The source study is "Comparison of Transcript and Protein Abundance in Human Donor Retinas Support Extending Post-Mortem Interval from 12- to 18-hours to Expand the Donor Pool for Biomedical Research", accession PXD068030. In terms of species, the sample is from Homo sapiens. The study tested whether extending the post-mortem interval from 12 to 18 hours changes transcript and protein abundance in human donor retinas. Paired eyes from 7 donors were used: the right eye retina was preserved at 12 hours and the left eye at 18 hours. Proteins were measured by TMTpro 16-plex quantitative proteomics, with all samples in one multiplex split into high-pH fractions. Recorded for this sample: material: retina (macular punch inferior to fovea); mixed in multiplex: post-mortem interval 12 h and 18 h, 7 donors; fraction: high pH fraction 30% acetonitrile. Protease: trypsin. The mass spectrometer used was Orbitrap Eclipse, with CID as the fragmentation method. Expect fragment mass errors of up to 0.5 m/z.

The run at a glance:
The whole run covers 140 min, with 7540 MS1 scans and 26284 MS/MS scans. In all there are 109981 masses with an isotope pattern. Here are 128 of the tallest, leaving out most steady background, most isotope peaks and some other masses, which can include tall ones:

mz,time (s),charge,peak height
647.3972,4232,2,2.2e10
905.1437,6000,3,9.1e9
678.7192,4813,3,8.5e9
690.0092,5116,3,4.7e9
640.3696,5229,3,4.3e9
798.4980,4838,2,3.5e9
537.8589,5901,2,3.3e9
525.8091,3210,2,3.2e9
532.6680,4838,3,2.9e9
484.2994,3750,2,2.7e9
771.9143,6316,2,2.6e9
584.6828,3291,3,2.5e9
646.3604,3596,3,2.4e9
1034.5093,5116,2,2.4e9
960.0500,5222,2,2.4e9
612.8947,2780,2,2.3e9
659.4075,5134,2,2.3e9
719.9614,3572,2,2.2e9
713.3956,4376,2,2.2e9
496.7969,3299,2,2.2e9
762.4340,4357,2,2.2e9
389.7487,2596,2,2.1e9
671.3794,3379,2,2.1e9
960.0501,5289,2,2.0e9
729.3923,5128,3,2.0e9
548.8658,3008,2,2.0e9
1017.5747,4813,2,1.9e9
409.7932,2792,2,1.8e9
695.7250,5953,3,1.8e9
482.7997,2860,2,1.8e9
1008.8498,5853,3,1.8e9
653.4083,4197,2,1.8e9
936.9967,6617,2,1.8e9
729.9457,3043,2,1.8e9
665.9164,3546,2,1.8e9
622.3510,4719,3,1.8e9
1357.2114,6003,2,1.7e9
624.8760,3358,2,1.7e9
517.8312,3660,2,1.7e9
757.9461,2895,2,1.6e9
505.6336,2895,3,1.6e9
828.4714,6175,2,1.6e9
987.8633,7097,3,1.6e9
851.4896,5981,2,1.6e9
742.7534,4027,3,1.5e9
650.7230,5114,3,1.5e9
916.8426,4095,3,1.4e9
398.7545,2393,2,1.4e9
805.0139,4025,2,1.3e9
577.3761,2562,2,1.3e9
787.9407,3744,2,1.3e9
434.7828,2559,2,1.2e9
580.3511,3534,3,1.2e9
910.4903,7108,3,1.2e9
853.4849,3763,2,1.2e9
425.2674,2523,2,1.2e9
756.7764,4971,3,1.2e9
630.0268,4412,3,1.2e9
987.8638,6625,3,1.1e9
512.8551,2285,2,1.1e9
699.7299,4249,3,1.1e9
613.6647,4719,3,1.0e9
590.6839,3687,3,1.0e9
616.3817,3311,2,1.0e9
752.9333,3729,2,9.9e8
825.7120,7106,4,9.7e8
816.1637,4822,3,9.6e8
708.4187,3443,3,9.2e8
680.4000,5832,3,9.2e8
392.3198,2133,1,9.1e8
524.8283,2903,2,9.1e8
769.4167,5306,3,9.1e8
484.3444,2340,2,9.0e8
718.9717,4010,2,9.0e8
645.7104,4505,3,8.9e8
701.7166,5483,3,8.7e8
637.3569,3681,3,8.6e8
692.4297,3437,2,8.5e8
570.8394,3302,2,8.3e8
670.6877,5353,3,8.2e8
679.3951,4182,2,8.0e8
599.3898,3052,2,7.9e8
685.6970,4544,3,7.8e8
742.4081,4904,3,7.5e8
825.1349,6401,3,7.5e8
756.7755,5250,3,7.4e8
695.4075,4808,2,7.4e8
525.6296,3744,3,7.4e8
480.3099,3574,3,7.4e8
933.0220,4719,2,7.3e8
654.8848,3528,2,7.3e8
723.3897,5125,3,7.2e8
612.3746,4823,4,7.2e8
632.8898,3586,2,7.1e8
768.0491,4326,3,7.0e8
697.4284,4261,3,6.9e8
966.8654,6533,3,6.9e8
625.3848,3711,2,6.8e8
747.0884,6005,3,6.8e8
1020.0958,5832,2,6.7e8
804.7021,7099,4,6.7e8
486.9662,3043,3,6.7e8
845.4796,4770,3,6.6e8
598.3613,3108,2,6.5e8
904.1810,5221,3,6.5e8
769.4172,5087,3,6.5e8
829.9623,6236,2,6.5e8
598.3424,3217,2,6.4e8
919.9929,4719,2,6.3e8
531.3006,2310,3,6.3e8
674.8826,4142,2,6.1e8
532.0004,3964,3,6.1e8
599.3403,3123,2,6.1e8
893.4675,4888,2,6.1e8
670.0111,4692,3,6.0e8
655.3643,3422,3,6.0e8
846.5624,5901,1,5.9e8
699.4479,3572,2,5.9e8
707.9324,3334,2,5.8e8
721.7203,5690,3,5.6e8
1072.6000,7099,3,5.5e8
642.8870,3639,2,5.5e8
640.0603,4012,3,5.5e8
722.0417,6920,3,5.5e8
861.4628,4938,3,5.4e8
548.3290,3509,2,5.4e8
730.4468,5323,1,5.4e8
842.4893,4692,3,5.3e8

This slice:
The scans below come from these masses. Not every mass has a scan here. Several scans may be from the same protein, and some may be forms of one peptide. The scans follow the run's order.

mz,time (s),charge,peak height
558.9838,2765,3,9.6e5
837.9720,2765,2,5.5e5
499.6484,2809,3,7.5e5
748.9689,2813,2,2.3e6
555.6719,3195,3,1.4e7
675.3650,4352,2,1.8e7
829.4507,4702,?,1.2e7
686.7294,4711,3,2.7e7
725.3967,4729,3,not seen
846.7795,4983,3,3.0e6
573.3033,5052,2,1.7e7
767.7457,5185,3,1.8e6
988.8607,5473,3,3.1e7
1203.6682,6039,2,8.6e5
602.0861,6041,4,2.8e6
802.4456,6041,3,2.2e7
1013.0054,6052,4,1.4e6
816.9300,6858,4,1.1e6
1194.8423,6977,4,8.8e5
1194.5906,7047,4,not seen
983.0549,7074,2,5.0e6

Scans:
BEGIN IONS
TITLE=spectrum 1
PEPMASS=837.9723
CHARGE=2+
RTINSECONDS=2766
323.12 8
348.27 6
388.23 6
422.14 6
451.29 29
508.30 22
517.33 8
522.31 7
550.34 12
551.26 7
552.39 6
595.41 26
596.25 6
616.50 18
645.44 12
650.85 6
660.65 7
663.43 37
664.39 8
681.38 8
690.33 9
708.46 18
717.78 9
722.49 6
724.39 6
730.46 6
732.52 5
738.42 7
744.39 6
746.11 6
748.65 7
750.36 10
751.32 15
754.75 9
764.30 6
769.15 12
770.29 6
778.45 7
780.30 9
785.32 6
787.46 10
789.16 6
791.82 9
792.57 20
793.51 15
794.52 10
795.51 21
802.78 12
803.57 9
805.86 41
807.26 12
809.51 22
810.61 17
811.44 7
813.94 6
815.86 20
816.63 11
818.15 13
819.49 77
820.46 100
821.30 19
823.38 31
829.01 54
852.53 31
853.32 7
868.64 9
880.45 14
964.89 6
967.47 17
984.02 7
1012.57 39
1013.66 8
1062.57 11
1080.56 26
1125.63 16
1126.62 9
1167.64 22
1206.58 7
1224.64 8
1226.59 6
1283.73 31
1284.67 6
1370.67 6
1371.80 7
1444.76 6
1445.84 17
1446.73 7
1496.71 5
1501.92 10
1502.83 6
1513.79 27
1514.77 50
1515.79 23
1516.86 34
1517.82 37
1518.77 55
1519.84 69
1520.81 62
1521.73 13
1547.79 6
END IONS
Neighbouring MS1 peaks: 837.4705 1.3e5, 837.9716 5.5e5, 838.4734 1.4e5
Labelled peaks:
precursor-H2O^2	829.01
y7	1012.57
b4	663.43
y10	1283.73
y6	852.53
b5	823.38
y1	451.29
b8	1080.56
y3	595.41
b9	1167.64
y2	508.30
y5	795.51
y4	708.46
b7	967.47
y8	1125.63
b6	880.45
b4-H2O	645.44
b3	550.34
b8-H2O	1062.57
y8 isotope	1126.62
b10	1224.64
y7 isotope	1013.66
b4 isotope	664.39
y5-NH3	778.45
b10-H2O	1206.58
a3	522.31
y10 isotope	1284.67
y3 isotope	596.25
y9	1226.59
Rank 1: [+304.2071]-SGTLC[+57.0215]GSLSGK[+304.2071] 99%

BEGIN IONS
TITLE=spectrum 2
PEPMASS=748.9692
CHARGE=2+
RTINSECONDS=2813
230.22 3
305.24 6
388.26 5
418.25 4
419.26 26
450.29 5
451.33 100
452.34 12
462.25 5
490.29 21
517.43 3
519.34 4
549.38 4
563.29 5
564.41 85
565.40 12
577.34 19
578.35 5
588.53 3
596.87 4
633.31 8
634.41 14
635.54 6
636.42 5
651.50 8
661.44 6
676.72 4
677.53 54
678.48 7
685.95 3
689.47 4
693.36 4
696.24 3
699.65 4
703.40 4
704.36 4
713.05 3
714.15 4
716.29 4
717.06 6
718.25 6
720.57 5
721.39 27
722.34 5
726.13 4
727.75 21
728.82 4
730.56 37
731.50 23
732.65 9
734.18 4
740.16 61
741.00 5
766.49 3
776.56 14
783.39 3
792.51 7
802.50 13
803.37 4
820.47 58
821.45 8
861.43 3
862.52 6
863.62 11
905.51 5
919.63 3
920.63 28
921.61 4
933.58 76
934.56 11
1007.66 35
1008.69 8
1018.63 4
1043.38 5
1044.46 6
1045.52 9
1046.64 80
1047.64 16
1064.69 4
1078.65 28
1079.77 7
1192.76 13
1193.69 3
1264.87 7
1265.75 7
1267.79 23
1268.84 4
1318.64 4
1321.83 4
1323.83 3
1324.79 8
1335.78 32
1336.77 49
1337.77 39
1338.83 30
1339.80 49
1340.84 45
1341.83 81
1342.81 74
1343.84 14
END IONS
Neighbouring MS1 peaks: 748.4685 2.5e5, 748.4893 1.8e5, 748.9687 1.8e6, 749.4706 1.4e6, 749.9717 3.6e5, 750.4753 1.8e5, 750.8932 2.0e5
Labelled peaks:
y1	451.33
y2	564.41
b8	1046.64
b7	933.58
precursor-H2O^2	740.16
b6	820.47
y3	677.53
y7	1007.66
y8	1078.65
y6	920.63
b5	721.39
b1	419.26
b2	490.29
b3	577.34
b8 isotope	1047.64
y4	776.56
b4	634.41
b6-H2O	802.50
y2 isotope	565.40
y1 isotope	452.34
y5	863.62
b7 isotope	934.56
b6 isotope	821.45
y7 isotope	1008.69
a6	792.51
y3 isotope	678.48
y8 isotope	1079.77
b4 isotope	635.54
b5 isotope	722.34
a2	462.25
a7	905.51
b3 isotope	578.35
b5-H2O	703.40
a3	549.38
a5	693.36
y6 isotope	921.61
a8	1018.63
Rank 1: [+304.2071]-NASGSVILK[+304.2071] 99%

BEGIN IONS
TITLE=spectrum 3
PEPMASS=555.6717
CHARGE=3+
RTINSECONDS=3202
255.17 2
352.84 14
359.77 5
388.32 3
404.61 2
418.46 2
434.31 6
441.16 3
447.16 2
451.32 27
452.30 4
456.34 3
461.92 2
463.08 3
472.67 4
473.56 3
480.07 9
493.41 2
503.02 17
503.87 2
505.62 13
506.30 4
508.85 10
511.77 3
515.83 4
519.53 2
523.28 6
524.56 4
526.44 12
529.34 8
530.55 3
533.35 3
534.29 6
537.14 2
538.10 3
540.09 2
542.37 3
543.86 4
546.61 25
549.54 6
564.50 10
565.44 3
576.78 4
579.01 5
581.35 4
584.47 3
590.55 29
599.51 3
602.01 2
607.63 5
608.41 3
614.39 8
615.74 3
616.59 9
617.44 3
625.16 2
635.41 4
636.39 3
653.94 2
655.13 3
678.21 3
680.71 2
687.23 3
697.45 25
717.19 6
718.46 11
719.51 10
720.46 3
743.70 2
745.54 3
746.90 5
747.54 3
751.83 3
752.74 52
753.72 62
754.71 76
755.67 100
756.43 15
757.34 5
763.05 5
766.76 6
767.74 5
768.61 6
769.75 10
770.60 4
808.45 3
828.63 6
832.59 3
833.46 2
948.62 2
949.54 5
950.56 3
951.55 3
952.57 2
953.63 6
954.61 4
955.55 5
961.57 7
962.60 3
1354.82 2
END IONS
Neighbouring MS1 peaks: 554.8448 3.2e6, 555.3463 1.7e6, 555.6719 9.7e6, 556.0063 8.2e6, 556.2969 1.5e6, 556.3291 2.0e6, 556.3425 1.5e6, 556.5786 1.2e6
Labelled peaks:
b6^2	697.45
y3^2	352.84
y7^2	616.59
b5	961.57
b1	434.31
b2	533.35
b4	832.59
b5 isotope	962.60
Rank 1: [+304.2071]-EVWLEK[+304.2071]PR 90%

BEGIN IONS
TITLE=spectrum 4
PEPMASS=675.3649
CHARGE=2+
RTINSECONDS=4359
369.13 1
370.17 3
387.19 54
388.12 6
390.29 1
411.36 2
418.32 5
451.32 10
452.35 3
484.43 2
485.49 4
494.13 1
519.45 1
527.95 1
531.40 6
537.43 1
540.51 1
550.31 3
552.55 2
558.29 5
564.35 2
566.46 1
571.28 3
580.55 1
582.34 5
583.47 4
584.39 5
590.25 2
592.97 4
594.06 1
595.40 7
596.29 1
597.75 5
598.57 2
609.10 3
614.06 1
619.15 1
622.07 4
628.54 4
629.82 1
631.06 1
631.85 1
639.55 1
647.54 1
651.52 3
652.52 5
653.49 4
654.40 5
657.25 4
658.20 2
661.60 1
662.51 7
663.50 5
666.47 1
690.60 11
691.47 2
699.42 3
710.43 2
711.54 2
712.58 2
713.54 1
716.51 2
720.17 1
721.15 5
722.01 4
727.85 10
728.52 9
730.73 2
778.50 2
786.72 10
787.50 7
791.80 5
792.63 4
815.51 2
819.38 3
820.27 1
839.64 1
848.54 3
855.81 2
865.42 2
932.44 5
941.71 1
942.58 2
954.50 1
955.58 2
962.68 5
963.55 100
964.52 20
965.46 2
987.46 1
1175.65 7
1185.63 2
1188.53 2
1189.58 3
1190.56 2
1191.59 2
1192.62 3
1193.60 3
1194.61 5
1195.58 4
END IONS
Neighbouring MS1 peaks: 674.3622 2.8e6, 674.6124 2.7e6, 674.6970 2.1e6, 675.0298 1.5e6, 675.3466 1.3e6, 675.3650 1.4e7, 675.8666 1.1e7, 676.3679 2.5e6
Labelled peaks:
b5	963.55
y3	387.19
b5 isotope	964.52
b3	662.51
b7	1175.65
y3 isotope	388.12
b2	531.40
b1	418.32
y7	932.44
b4	848.54
y3-NH3	370.17
y6	819.38
y6 isotope	820.27
Rank 1: [+304.2071]-LIMWDPDR 98%

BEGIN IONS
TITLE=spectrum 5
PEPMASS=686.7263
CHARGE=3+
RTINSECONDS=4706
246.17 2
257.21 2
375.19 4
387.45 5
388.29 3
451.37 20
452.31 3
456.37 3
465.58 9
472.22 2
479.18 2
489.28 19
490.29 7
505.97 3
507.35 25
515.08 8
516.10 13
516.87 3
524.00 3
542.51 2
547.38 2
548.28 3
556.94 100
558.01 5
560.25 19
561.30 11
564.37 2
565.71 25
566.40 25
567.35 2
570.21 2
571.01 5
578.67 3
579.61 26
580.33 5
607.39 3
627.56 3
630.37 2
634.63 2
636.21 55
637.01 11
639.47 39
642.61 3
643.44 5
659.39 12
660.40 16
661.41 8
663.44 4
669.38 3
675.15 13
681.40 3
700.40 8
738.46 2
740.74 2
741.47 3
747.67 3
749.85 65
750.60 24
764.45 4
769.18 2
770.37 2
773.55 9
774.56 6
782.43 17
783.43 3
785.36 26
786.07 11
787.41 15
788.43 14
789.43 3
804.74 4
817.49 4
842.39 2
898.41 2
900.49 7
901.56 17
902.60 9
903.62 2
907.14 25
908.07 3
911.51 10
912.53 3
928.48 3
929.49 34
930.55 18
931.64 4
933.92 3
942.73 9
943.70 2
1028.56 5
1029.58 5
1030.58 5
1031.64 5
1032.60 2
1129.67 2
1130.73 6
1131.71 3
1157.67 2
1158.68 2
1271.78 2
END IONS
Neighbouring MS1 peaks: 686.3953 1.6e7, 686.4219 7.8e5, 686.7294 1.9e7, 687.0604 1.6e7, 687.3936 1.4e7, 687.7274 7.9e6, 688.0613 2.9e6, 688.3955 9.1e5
Labelled peaks:
b10^2	749.85
b8^2	636.21
b11^2	785.36
b7^2	579.61
y5	560.25
y4	489.28
b5	901.56
b3	660.40
y7	787.41
y6	659.39
b5 isotope	902.60
b4	773.55
b3 isotope	661.41
y9^2	515.08
y4 isotope	490.29
y8	900.49
y9	1028.56
y3	375.19
b7	1157.67
b2	547.38
y2	246.17
y4-NH3	472.22
Rank 1: [+304.2071]-LEILQQQLQVANEAR selected as M+1 90%

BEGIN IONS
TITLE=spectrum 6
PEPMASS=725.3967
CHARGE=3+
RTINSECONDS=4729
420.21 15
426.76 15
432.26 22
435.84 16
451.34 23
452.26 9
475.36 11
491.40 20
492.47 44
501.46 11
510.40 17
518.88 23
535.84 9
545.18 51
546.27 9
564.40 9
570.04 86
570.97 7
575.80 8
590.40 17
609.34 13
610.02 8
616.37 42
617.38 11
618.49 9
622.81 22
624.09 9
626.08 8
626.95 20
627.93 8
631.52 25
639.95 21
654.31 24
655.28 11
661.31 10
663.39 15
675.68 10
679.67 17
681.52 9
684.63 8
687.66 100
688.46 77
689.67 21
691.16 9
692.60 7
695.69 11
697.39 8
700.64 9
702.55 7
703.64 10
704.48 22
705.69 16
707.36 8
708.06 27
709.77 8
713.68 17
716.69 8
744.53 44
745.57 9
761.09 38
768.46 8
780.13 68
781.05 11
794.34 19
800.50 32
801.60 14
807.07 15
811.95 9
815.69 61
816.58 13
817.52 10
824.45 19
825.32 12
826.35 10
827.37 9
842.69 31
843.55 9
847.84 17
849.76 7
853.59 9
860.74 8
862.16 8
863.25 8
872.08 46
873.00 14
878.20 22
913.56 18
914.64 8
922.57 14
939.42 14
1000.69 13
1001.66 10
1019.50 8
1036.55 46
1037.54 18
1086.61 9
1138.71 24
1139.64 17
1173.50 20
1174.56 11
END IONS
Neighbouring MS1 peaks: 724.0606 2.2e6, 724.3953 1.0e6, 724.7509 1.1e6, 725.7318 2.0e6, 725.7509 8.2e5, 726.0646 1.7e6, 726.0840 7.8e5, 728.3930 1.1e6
Labelled peaks:
b9^2	687.66
y10^2	570.04
b11^2	780.13
b12^2	815.69
y4	545.18
b6	1036.55
b13^2	872.08
b10^2	744.53
y5	616.37
y7	800.50
b8^2	631.52
y10	1138.71
y3	432.26
y11^2	626.95
y8	913.56
b6 isotope	1037.54
y10 isotope	1139.64
b3	663.39
b5	922.57
y7 isotope	801.60
b15^2	1000.69
y5 isotope	617.38
y4 isotope	546.27
y12^2	691.16
y8 isotope	914.64
b6-NH3	1019.50
Rank 1: [+304.2071]-VQMMQNPQILAALQER 99%

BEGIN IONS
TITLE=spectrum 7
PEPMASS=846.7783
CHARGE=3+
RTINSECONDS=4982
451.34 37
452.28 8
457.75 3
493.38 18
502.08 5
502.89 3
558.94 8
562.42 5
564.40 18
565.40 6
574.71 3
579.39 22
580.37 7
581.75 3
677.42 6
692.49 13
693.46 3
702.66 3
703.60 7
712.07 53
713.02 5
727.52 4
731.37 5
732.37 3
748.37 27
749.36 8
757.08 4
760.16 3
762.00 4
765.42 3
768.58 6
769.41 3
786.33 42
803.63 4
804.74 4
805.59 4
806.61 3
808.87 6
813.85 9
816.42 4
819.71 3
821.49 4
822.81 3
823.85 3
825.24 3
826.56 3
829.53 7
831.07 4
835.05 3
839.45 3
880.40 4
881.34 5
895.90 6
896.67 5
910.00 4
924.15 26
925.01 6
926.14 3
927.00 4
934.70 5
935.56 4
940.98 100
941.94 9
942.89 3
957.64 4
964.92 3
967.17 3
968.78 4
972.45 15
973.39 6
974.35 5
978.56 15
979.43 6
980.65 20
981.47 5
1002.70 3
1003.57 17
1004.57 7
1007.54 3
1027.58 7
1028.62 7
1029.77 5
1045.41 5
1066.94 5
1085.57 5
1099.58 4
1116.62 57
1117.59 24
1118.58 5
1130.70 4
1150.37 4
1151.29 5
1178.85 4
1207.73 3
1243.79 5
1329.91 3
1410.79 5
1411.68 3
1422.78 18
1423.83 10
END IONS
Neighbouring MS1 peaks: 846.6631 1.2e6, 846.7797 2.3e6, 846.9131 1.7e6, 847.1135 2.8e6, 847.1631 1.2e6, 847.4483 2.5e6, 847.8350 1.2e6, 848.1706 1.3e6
Labelled peaks:
b9	1116.62
y8^2	712.07
y1	451.34
b5	748.37
b14^2	924.15
b9 isotope	1117.59
y2	579.39
b15^2	980.65
y8	1422.78
b8-H2O^2	493.38
b8	1003.57
y3	692.49
y8 isotope	1423.83
b5 isotope	749.36
b9^2	558.94
y1 isotope	452.28
y2 isotope	580.37
b8 isotope	1004.57
b4	677.42
y2-NH3	562.42
y3 isotope	693.46
y5	1002.70
Rank 1: [+304.2071]-ADGEAPSALPYC[+57.0215]YFLQK[+304.2071] 99%

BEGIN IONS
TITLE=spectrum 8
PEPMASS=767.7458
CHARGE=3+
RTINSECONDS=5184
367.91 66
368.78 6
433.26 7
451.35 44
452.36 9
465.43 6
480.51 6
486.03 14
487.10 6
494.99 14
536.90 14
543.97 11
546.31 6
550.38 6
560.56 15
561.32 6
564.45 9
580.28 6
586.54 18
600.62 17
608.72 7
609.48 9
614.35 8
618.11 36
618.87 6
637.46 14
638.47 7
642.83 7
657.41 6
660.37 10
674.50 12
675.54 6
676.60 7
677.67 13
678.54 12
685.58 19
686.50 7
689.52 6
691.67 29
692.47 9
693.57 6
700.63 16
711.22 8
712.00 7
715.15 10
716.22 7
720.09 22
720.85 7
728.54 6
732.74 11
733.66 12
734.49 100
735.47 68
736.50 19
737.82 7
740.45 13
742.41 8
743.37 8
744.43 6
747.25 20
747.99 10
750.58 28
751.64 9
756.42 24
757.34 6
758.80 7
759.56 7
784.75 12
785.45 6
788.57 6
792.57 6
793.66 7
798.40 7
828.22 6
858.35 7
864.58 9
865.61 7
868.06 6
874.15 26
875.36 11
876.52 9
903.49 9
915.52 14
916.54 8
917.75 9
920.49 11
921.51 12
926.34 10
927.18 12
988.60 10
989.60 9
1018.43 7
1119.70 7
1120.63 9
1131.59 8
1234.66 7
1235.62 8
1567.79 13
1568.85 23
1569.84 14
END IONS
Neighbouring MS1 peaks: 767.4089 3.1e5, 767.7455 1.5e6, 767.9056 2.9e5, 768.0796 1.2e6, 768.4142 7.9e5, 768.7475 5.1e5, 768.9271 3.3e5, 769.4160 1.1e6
Labelled peaks:
y3	734.49
y3^2	367.91
y1	451.35
b8^2	618.11
b9^2	691.67
b10^2	720.09
b7^2	560.56
y2	637.46
b11	1567.79
b11^2	784.75
b3	674.50
y5	920.49
b6	988.60
y1 isotope	452.36
y5-NH3	903.49
b1	433.26
b8	1234.66
y2 isotope	638.47
b7	1119.70
b2	546.31
b3 isotope	675.54
b4	788.57
Rank 1: [+304.2071]-QLQNSLMDFGEPWK[+304.2071] 99%

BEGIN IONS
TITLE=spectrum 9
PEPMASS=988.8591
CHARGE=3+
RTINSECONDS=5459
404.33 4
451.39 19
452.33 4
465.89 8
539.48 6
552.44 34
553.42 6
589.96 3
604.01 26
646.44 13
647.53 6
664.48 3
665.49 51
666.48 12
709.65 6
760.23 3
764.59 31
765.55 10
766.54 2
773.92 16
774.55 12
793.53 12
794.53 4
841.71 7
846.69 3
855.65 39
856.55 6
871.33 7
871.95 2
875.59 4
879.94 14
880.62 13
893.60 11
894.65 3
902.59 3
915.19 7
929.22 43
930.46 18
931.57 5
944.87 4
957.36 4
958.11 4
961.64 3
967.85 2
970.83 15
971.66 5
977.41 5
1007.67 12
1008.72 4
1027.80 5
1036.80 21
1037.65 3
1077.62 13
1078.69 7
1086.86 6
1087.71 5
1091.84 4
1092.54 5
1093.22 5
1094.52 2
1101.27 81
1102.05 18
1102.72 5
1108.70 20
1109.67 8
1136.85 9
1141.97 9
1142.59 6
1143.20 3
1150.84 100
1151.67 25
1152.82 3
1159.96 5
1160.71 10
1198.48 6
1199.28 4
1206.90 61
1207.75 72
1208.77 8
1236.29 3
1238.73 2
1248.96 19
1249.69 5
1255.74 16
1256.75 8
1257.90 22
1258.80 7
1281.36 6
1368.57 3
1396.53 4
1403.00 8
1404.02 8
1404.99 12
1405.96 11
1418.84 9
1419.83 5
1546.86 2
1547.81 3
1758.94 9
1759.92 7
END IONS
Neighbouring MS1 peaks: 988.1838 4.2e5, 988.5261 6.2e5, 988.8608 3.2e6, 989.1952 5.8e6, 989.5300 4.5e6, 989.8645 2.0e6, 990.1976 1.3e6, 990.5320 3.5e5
Labelled peaks:
b16^2	1150.84
b15^2	1101.27
b17^2	1206.90
y3	665.49
b12^2	929.22
b11^2	855.65
y2	552.44
y4	764.59
b7^2	604.01
b18^2	1257.90
b14^2	1036.80
y7	1108.70
y1	451.39
y8	1255.74
b10^2 or y16^3	773.92
y12^2	879.94
b3	646.44
b6	1077.62
y3 isotope	666.48
b4	793.53
y6	1007.67
y10^2	774.55
y5	893.60
y4 isotope	765.55
y9	1418.84
y12	1758.94
y7 isotope	1109.67
b5^2	465.89
y8 isotope	1256.75
y12 isotope	1759.92
b6 isotope	1078.69
y2 isotope	553.42
b6^2	539.48
y18^2	1281.36
y9 isotope	1419.83
y5-H2O	875.59
y6 isotope	1008.72
b4 isotope	794.53
y1 isotope	452.33
b1	404.33
y5 isotope	894.65
a5	902.59
y10	1547.81
y8-NH3	1238.73
b10	1546.86
Rank 1: [+304.2071]-VLEFHFEPNEYFTNEVLTK[+304.2071] 99%

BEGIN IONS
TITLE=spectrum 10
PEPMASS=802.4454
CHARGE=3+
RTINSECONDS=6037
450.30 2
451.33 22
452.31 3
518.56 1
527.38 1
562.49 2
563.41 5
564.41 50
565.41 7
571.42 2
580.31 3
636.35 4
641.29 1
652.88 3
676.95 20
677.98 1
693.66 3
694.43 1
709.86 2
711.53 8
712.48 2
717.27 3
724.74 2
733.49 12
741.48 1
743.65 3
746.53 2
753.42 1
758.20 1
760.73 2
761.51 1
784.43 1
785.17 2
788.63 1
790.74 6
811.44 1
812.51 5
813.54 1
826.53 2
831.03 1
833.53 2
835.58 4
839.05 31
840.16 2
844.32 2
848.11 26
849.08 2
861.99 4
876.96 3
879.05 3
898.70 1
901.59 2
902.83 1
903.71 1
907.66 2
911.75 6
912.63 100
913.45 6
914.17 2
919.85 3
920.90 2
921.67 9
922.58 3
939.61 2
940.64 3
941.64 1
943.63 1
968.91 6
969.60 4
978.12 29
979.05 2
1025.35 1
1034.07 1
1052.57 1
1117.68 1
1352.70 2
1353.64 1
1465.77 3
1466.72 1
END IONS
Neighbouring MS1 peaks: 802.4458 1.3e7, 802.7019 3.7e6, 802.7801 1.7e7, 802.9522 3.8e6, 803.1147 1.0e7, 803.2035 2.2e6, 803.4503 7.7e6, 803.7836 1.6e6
Labelled peaks:
b14-H2O^2	912.63
y2	564.41
b13-H2O^2	839.05
b15^2	978.12
b13^2	848.11
y1	451.33
b10^2	676.95
b11^2	733.49
b14^2	921.67
y3	711.53
y2 isotope	565.41
y4	812.51
y1 isotope	452.31
y5	940.64
b11	1465.77
y3 isotope	712.48
y4 isotope	813.54
y5 isotope	941.64
Rank 1: [+304.2071]-LYGDDALDNALQTFIK[+304.2071] 99%

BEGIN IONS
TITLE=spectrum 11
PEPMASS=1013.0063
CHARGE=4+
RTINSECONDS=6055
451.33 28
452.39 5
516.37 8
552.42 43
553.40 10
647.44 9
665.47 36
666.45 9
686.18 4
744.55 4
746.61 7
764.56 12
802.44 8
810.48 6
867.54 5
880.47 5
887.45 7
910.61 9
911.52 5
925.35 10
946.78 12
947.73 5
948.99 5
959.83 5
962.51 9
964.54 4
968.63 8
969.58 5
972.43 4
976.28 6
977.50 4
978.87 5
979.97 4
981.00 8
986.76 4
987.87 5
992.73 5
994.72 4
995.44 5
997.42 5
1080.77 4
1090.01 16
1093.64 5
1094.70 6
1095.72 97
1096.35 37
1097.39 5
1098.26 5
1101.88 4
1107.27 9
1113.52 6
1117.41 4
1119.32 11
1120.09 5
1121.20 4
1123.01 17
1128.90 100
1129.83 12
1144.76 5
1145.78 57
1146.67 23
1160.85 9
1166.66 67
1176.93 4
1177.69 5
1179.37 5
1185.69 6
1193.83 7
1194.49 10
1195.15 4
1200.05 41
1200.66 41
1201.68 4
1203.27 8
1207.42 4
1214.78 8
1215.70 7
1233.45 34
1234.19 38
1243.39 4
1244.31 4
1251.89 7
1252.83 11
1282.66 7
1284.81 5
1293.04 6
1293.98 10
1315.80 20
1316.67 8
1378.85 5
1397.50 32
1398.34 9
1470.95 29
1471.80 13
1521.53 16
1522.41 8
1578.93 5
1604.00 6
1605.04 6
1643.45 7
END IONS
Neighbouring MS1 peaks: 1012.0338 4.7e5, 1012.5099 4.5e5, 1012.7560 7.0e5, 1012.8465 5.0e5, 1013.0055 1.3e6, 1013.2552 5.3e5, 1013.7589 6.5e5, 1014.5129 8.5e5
Labelled peaks:
b17^2	1145.78
y2	552.42
y28^3	1200.05
y3	665.47
b21^2	1397.50
b22^2	1470.95
y1	451.33
b20^2	1315.80
y22^2 or b23^2	1521.53
y24^3	1090.01
y4	764.56
b18^2	1194.49
y2 isotope	553.40
b6	910.61
y3-H2O	647.44
y3 isotope	666.45
y4-H2O	746.61
b6 isotope	911.52
Rank 1: [+304.2071]-FSDAGQPM[+15.9949]SFVLEFHFEPNEYFTNEVLTK[+304.2071] selected as M+1 65%; [+304.2071]-FSDAGQPM[+15.9949]SFVLEFHFEPN[+0.9840]EYFTNEVLTK[+304.2071] 15%; [+304.2071]-FSDAGQPM[+15.9949]SFVLEFHFEPNEYFTN[+0.9840]EVLTK[+304.2071] 5%; other 15%

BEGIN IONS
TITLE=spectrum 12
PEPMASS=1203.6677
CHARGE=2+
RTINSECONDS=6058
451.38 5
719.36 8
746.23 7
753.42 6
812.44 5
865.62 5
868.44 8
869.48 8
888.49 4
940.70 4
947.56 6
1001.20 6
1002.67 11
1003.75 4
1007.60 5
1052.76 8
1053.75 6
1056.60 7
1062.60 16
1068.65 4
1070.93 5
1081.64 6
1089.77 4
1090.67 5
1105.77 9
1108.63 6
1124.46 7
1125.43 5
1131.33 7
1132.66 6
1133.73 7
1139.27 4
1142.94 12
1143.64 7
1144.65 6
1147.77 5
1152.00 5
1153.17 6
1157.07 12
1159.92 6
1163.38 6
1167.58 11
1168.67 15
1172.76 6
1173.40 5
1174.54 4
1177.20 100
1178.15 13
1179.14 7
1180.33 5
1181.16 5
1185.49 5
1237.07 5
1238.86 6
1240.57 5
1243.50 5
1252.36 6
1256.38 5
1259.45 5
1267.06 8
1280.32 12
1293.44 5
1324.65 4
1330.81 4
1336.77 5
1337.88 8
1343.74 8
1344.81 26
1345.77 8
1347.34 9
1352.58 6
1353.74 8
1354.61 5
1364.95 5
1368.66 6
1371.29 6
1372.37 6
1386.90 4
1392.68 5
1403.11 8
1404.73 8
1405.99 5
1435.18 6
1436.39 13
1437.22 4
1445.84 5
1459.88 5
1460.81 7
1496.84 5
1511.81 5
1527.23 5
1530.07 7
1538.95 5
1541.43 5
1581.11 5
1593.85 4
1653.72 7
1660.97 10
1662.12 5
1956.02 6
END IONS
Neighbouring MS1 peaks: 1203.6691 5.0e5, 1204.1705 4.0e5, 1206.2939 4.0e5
Labelled peaks:
b8	1167.58
b7	1052.76
y9	1353.74
b5	868.44
b10	1352.58
y8	1238.86
b4	753.42
y1	451.38
y9-NH3	1336.77
y4	812.44
y9 isotope	1354.61
y5	940.70
b12	1593.85
Rank 1: [+304.2071]-LYGDDALDNALQTFIK[+304.2071] selected as M+1 90%

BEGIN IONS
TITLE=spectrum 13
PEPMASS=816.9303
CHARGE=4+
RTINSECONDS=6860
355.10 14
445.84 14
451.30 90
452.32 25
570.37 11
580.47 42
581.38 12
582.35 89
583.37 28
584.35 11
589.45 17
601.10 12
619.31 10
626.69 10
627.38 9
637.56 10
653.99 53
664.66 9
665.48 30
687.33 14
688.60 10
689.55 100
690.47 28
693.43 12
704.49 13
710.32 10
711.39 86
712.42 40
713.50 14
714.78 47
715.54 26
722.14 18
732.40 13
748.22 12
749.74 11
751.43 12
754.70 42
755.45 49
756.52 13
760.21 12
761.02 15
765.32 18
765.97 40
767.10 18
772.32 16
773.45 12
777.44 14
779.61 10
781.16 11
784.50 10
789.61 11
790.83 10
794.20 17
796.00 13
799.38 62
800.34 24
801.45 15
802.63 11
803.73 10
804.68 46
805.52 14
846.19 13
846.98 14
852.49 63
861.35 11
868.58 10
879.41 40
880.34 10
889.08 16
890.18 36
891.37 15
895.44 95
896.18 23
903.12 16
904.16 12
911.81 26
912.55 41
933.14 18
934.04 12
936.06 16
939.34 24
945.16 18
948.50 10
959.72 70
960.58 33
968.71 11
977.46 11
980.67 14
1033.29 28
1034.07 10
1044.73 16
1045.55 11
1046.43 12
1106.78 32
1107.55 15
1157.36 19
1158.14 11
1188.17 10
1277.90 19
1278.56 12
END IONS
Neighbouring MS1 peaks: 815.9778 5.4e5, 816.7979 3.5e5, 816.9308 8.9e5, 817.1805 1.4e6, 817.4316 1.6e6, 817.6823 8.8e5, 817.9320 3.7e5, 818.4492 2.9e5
Labelled peaks:
y1	451.30
y2	582.35
y3	711.39
b15-H2O^2	959.72
b12^2	804.68
b11^2	754.70
y3 isotope	712.42
y12^2	879.41
b17^2	1106.78
y8^2	665.48
b16^2	1033.29
y2 isotope	583.37
y1 isotope	452.32
b18^2	1157.36
b20^2	1277.90
y15^2	1044.73
b4	777.44
b15^2	968.71
b6	977.46
b13^2	868.58
y18^2	1188.17
Rank 1: [+304.2071]-TENQISSLEAMVQSIEFTQIEMK[+304.2071] 99%

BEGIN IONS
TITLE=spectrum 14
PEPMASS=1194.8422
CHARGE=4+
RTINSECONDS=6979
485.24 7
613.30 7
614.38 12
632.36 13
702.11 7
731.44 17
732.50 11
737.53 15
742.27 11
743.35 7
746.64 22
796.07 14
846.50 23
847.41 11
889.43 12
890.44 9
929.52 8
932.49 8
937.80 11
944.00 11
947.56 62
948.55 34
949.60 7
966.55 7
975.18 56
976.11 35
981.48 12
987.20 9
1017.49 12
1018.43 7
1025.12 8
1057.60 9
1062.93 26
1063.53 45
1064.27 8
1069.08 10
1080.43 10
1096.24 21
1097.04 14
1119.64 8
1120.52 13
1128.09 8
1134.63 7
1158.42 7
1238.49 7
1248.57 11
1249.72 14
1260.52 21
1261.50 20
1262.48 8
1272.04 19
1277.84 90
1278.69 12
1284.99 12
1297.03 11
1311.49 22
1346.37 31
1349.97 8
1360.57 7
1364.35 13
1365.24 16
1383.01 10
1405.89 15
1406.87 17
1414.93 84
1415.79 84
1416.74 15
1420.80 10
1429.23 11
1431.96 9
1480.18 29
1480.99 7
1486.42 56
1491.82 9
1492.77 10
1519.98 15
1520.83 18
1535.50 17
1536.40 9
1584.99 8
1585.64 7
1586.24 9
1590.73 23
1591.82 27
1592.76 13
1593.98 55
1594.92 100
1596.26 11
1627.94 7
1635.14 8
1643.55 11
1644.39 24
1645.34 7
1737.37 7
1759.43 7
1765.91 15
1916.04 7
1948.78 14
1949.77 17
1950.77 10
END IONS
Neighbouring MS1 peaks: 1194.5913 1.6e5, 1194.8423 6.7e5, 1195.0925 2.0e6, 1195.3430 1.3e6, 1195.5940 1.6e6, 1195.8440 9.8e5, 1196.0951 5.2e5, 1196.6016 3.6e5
Labelled peaks:
b20^2	1414.93
b6	947.56
y15^2	975.18
y22^2	1593.98
b6 isotope	948.55
b13 isotope	1591.82
y22^3	1062.93
b13	1590.73
b5	846.50
y9	1260.52
y9 isotope	1261.50
b4	731.44
y15 isotope	1949.77
b22^2	1519.98
b20-H2O^2	1405.89
y15	1948.78
b3	632.36
y18^2	1364.35
b3-H2O	614.38
y7	1017.49
y6	889.43
b9	1248.57
y5	742.27
y23^2	1643.55
b5 isotope	847.41
b4 isotope	732.50
b11	1420.80
b12 isotope	1492.77
b12	1491.82
y6 isotope	890.44
y24^3	1119.64
b6-H2O	929.52
y7 isotope	1018.43
y4	613.30
y3	485.24
b24^2	1627.94
Rank 1: [+304.2071]-LTIVDTPGFGDAVN[+0.9840]NTEC[+57.0215]WK[+304.2071]PITDYVDQQFEQYFR 25%; [+304.2071]-LTIVDTPGFGDAVNN[+0.9840]TEC[+57.0215]WK[+304.2071]PITDYVDQQFEQYFR 20%; [+304.2071]-LTIVDTPGFGDAVNNTEC[+57.0215]WK[+304.2071]PITDYVDQ[+0.9840]QFEQYFR 15%; [+304.2071]-LTIVDTPGFGDAVNNTEC[+57.0215]WK[+304.2071]PITDYVDQQFEQ[+0.9840]YFR 10%; other 30%

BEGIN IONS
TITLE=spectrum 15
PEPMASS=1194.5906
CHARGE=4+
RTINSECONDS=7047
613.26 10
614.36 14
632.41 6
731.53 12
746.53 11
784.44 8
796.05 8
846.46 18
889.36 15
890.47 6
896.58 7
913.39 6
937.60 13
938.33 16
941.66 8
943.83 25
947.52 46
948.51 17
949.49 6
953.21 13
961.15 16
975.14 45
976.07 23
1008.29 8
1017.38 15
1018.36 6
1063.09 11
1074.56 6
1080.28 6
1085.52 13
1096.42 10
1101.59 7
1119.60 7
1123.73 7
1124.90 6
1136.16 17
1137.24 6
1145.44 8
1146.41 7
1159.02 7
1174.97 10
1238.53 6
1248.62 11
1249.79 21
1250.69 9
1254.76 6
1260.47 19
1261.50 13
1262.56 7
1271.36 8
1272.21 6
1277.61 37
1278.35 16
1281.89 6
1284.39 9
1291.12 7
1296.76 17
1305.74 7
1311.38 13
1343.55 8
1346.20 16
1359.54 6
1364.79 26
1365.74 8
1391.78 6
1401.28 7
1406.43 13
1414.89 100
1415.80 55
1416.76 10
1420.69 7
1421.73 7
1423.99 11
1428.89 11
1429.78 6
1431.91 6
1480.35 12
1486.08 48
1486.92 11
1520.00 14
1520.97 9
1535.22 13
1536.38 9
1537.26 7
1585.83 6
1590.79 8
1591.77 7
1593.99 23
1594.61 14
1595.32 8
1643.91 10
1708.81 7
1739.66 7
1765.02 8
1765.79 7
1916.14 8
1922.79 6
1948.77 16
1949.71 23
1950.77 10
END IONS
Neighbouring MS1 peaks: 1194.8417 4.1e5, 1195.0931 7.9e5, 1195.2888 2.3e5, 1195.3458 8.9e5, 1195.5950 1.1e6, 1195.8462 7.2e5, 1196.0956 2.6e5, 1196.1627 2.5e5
Labelled peaks:
b6	947.52
y15^2	975.14
y15 isotope	1949.71
y9	1260.47
b5	846.46
b6 isotope	948.51
y15	1948.77
y7	1017.38
y6	889.36
b3-H2O	614.36
y9 isotope	1261.50
b4	731.53
b9	1248.62
y19^2	1428.89
b12^2	746.53
y4	613.26
y17^2	1284.39
y8	1145.44
b13	1590.79
b11	1420.69
b13 isotope	1591.77
b10	1305.74
y8 isotope	1146.41
b11 isotope	1421.73
b8	1101.59
b25^2	1708.81
y6 isotope	890.47
y10	1359.54
y7 isotope	1018.36
b3	632.41
Rank 1: [+304.2071]-LTIVDTPGFGDAVNNTEC[+57.0215]WK[+304.2071]PITDYVDQQFEQYFR 90%

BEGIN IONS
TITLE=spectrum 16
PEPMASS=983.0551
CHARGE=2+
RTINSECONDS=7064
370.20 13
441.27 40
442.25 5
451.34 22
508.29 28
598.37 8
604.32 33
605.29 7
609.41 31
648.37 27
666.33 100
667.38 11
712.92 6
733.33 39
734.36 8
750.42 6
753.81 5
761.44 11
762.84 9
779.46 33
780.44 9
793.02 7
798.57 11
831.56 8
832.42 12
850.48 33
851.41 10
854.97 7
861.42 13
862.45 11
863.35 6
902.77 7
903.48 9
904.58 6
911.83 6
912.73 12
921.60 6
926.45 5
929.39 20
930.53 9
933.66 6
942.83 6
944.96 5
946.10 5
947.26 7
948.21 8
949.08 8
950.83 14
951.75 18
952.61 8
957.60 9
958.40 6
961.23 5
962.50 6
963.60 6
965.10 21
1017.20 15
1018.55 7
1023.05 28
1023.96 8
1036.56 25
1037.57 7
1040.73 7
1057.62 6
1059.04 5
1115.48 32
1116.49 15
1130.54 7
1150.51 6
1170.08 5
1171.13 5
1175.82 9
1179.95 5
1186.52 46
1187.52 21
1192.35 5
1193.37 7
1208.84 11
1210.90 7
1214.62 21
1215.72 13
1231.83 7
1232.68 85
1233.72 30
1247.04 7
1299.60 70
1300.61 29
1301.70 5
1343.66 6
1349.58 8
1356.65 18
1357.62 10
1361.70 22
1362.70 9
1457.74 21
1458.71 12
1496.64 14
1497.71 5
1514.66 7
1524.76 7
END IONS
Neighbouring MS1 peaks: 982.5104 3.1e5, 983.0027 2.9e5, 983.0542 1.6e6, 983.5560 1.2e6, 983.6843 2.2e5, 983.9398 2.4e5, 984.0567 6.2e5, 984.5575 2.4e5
Labelled peaks:
b3	666.33
y8	1299.60
y7	1186.52
b4	779.46
y3	609.41
y8 isotope	1300.61
b3-H2O	648.37
y1	451.34
y7 isotope	1187.52
b8	1356.65
b10-H2O or y10-NH3	1496.64
b3 isotope	667.38
b4-H2O	761.44
b8 isotope	1357.62
b4 isotope	780.44
b10	1514.66
Rank 1: [+304.2071]-M[+15.9949]LTLWLDYGTK[+304.2071] 95%

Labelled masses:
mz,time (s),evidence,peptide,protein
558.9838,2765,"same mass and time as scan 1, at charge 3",[+304.2071]-SGTLC[+57.0215]GSLSGK[+304.2071],MPP2
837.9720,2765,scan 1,[+304.2071]-SGTLC[+57.0215]GSLSGK[+304.2071],MPP2
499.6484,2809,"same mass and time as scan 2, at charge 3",[+304.2071]-NASGSVILK[+304.2071],MPP2
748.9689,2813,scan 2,[+304.2071]-NASGSVILK[+304.2071],MPP2
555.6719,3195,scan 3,[+304.2071]-EVWLEK[+304.2071]PR,EEF1D
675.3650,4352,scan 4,[+304.2071]-LIMWDPDR,MPP2
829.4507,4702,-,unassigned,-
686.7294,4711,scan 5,[+304.2071]-LEILQQQLQVANEAR selected as M+1,NUMA1
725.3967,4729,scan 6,[+304.2071]-VQMMQNPQILAALQER,NAP1L1
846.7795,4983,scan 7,[+304.2071]-ADGEAPSALPYC[+57.0215]YFLQK[+304.2071],EEF1D
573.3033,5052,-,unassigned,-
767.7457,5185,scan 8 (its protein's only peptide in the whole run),[+304.2071]-QLQNSLMDFGEPWK[+304.2071],TARS3 (rests on one peptide)
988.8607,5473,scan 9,[+304.2071]-VLEFHFEPNEYFTNEVLTK[+304.2071],NAP1L1
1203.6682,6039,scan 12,[+304.2071]-LYGDDALDNALQTFIK[+304.2071] selected as M+1,XPO7
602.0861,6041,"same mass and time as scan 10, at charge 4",[+304.2071]-LYGDDALDNALQTFIK[+304.2071],XPO7
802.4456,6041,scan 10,[+304.2071]-LYGDDALDNALQTFIK[+304.2071],XPO7
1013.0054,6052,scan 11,[+304.2071]-FSDAGQPM[+15.9949]SFVLEFHFEPNEYFTNEVLTK[+304.2071] selected as M+1 (modification uncertain),NAP1L1
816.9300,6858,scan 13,[+304.2071]-TENQISSLEAMVQSIEFTQIEMK[+304.2071],CHMP6
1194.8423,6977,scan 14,[+304.2071]-LTIVDTPGFGDAVN[+0.9840]NTEC[+57.0215]WK[+304.2071]PITDYVDQQFEQYFR (only a guess),"SEPTIN5, if the peptide is right"
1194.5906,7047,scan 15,[+304.2071]-LTIVDTPGFGDAVNNTEC[+57.0215]WK[+304.2071]PITDYVDQQFEQYFR,SEPTIN5
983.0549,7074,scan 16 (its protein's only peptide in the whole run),[+304.2071]-M[+15.9949]LTLWLDYGTK[+304.2071],ATR (rests on one peptide)

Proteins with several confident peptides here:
- Scans 1, 2 and 4: 3 peptides of MAGUK p55 subfamily member 2 (MPP2, Q14168). These scans cover residues 230-238, 330-340 and 394-401 of its 576 residues.
- Scans 3 and 7: 2 peptides of Isoform 2 of Elongation factor 1-delta (EEF1D, P29692-2). These scans cover residues 231-238 and 294-310 of its 647 residues.
- Scans 6, 9 and 11: 3 peptides of Nucleosome assembly protein 1-like 1 (NAP1L1, P55209). These scans cover residues 40-55 and 203-231 of its 391 residues.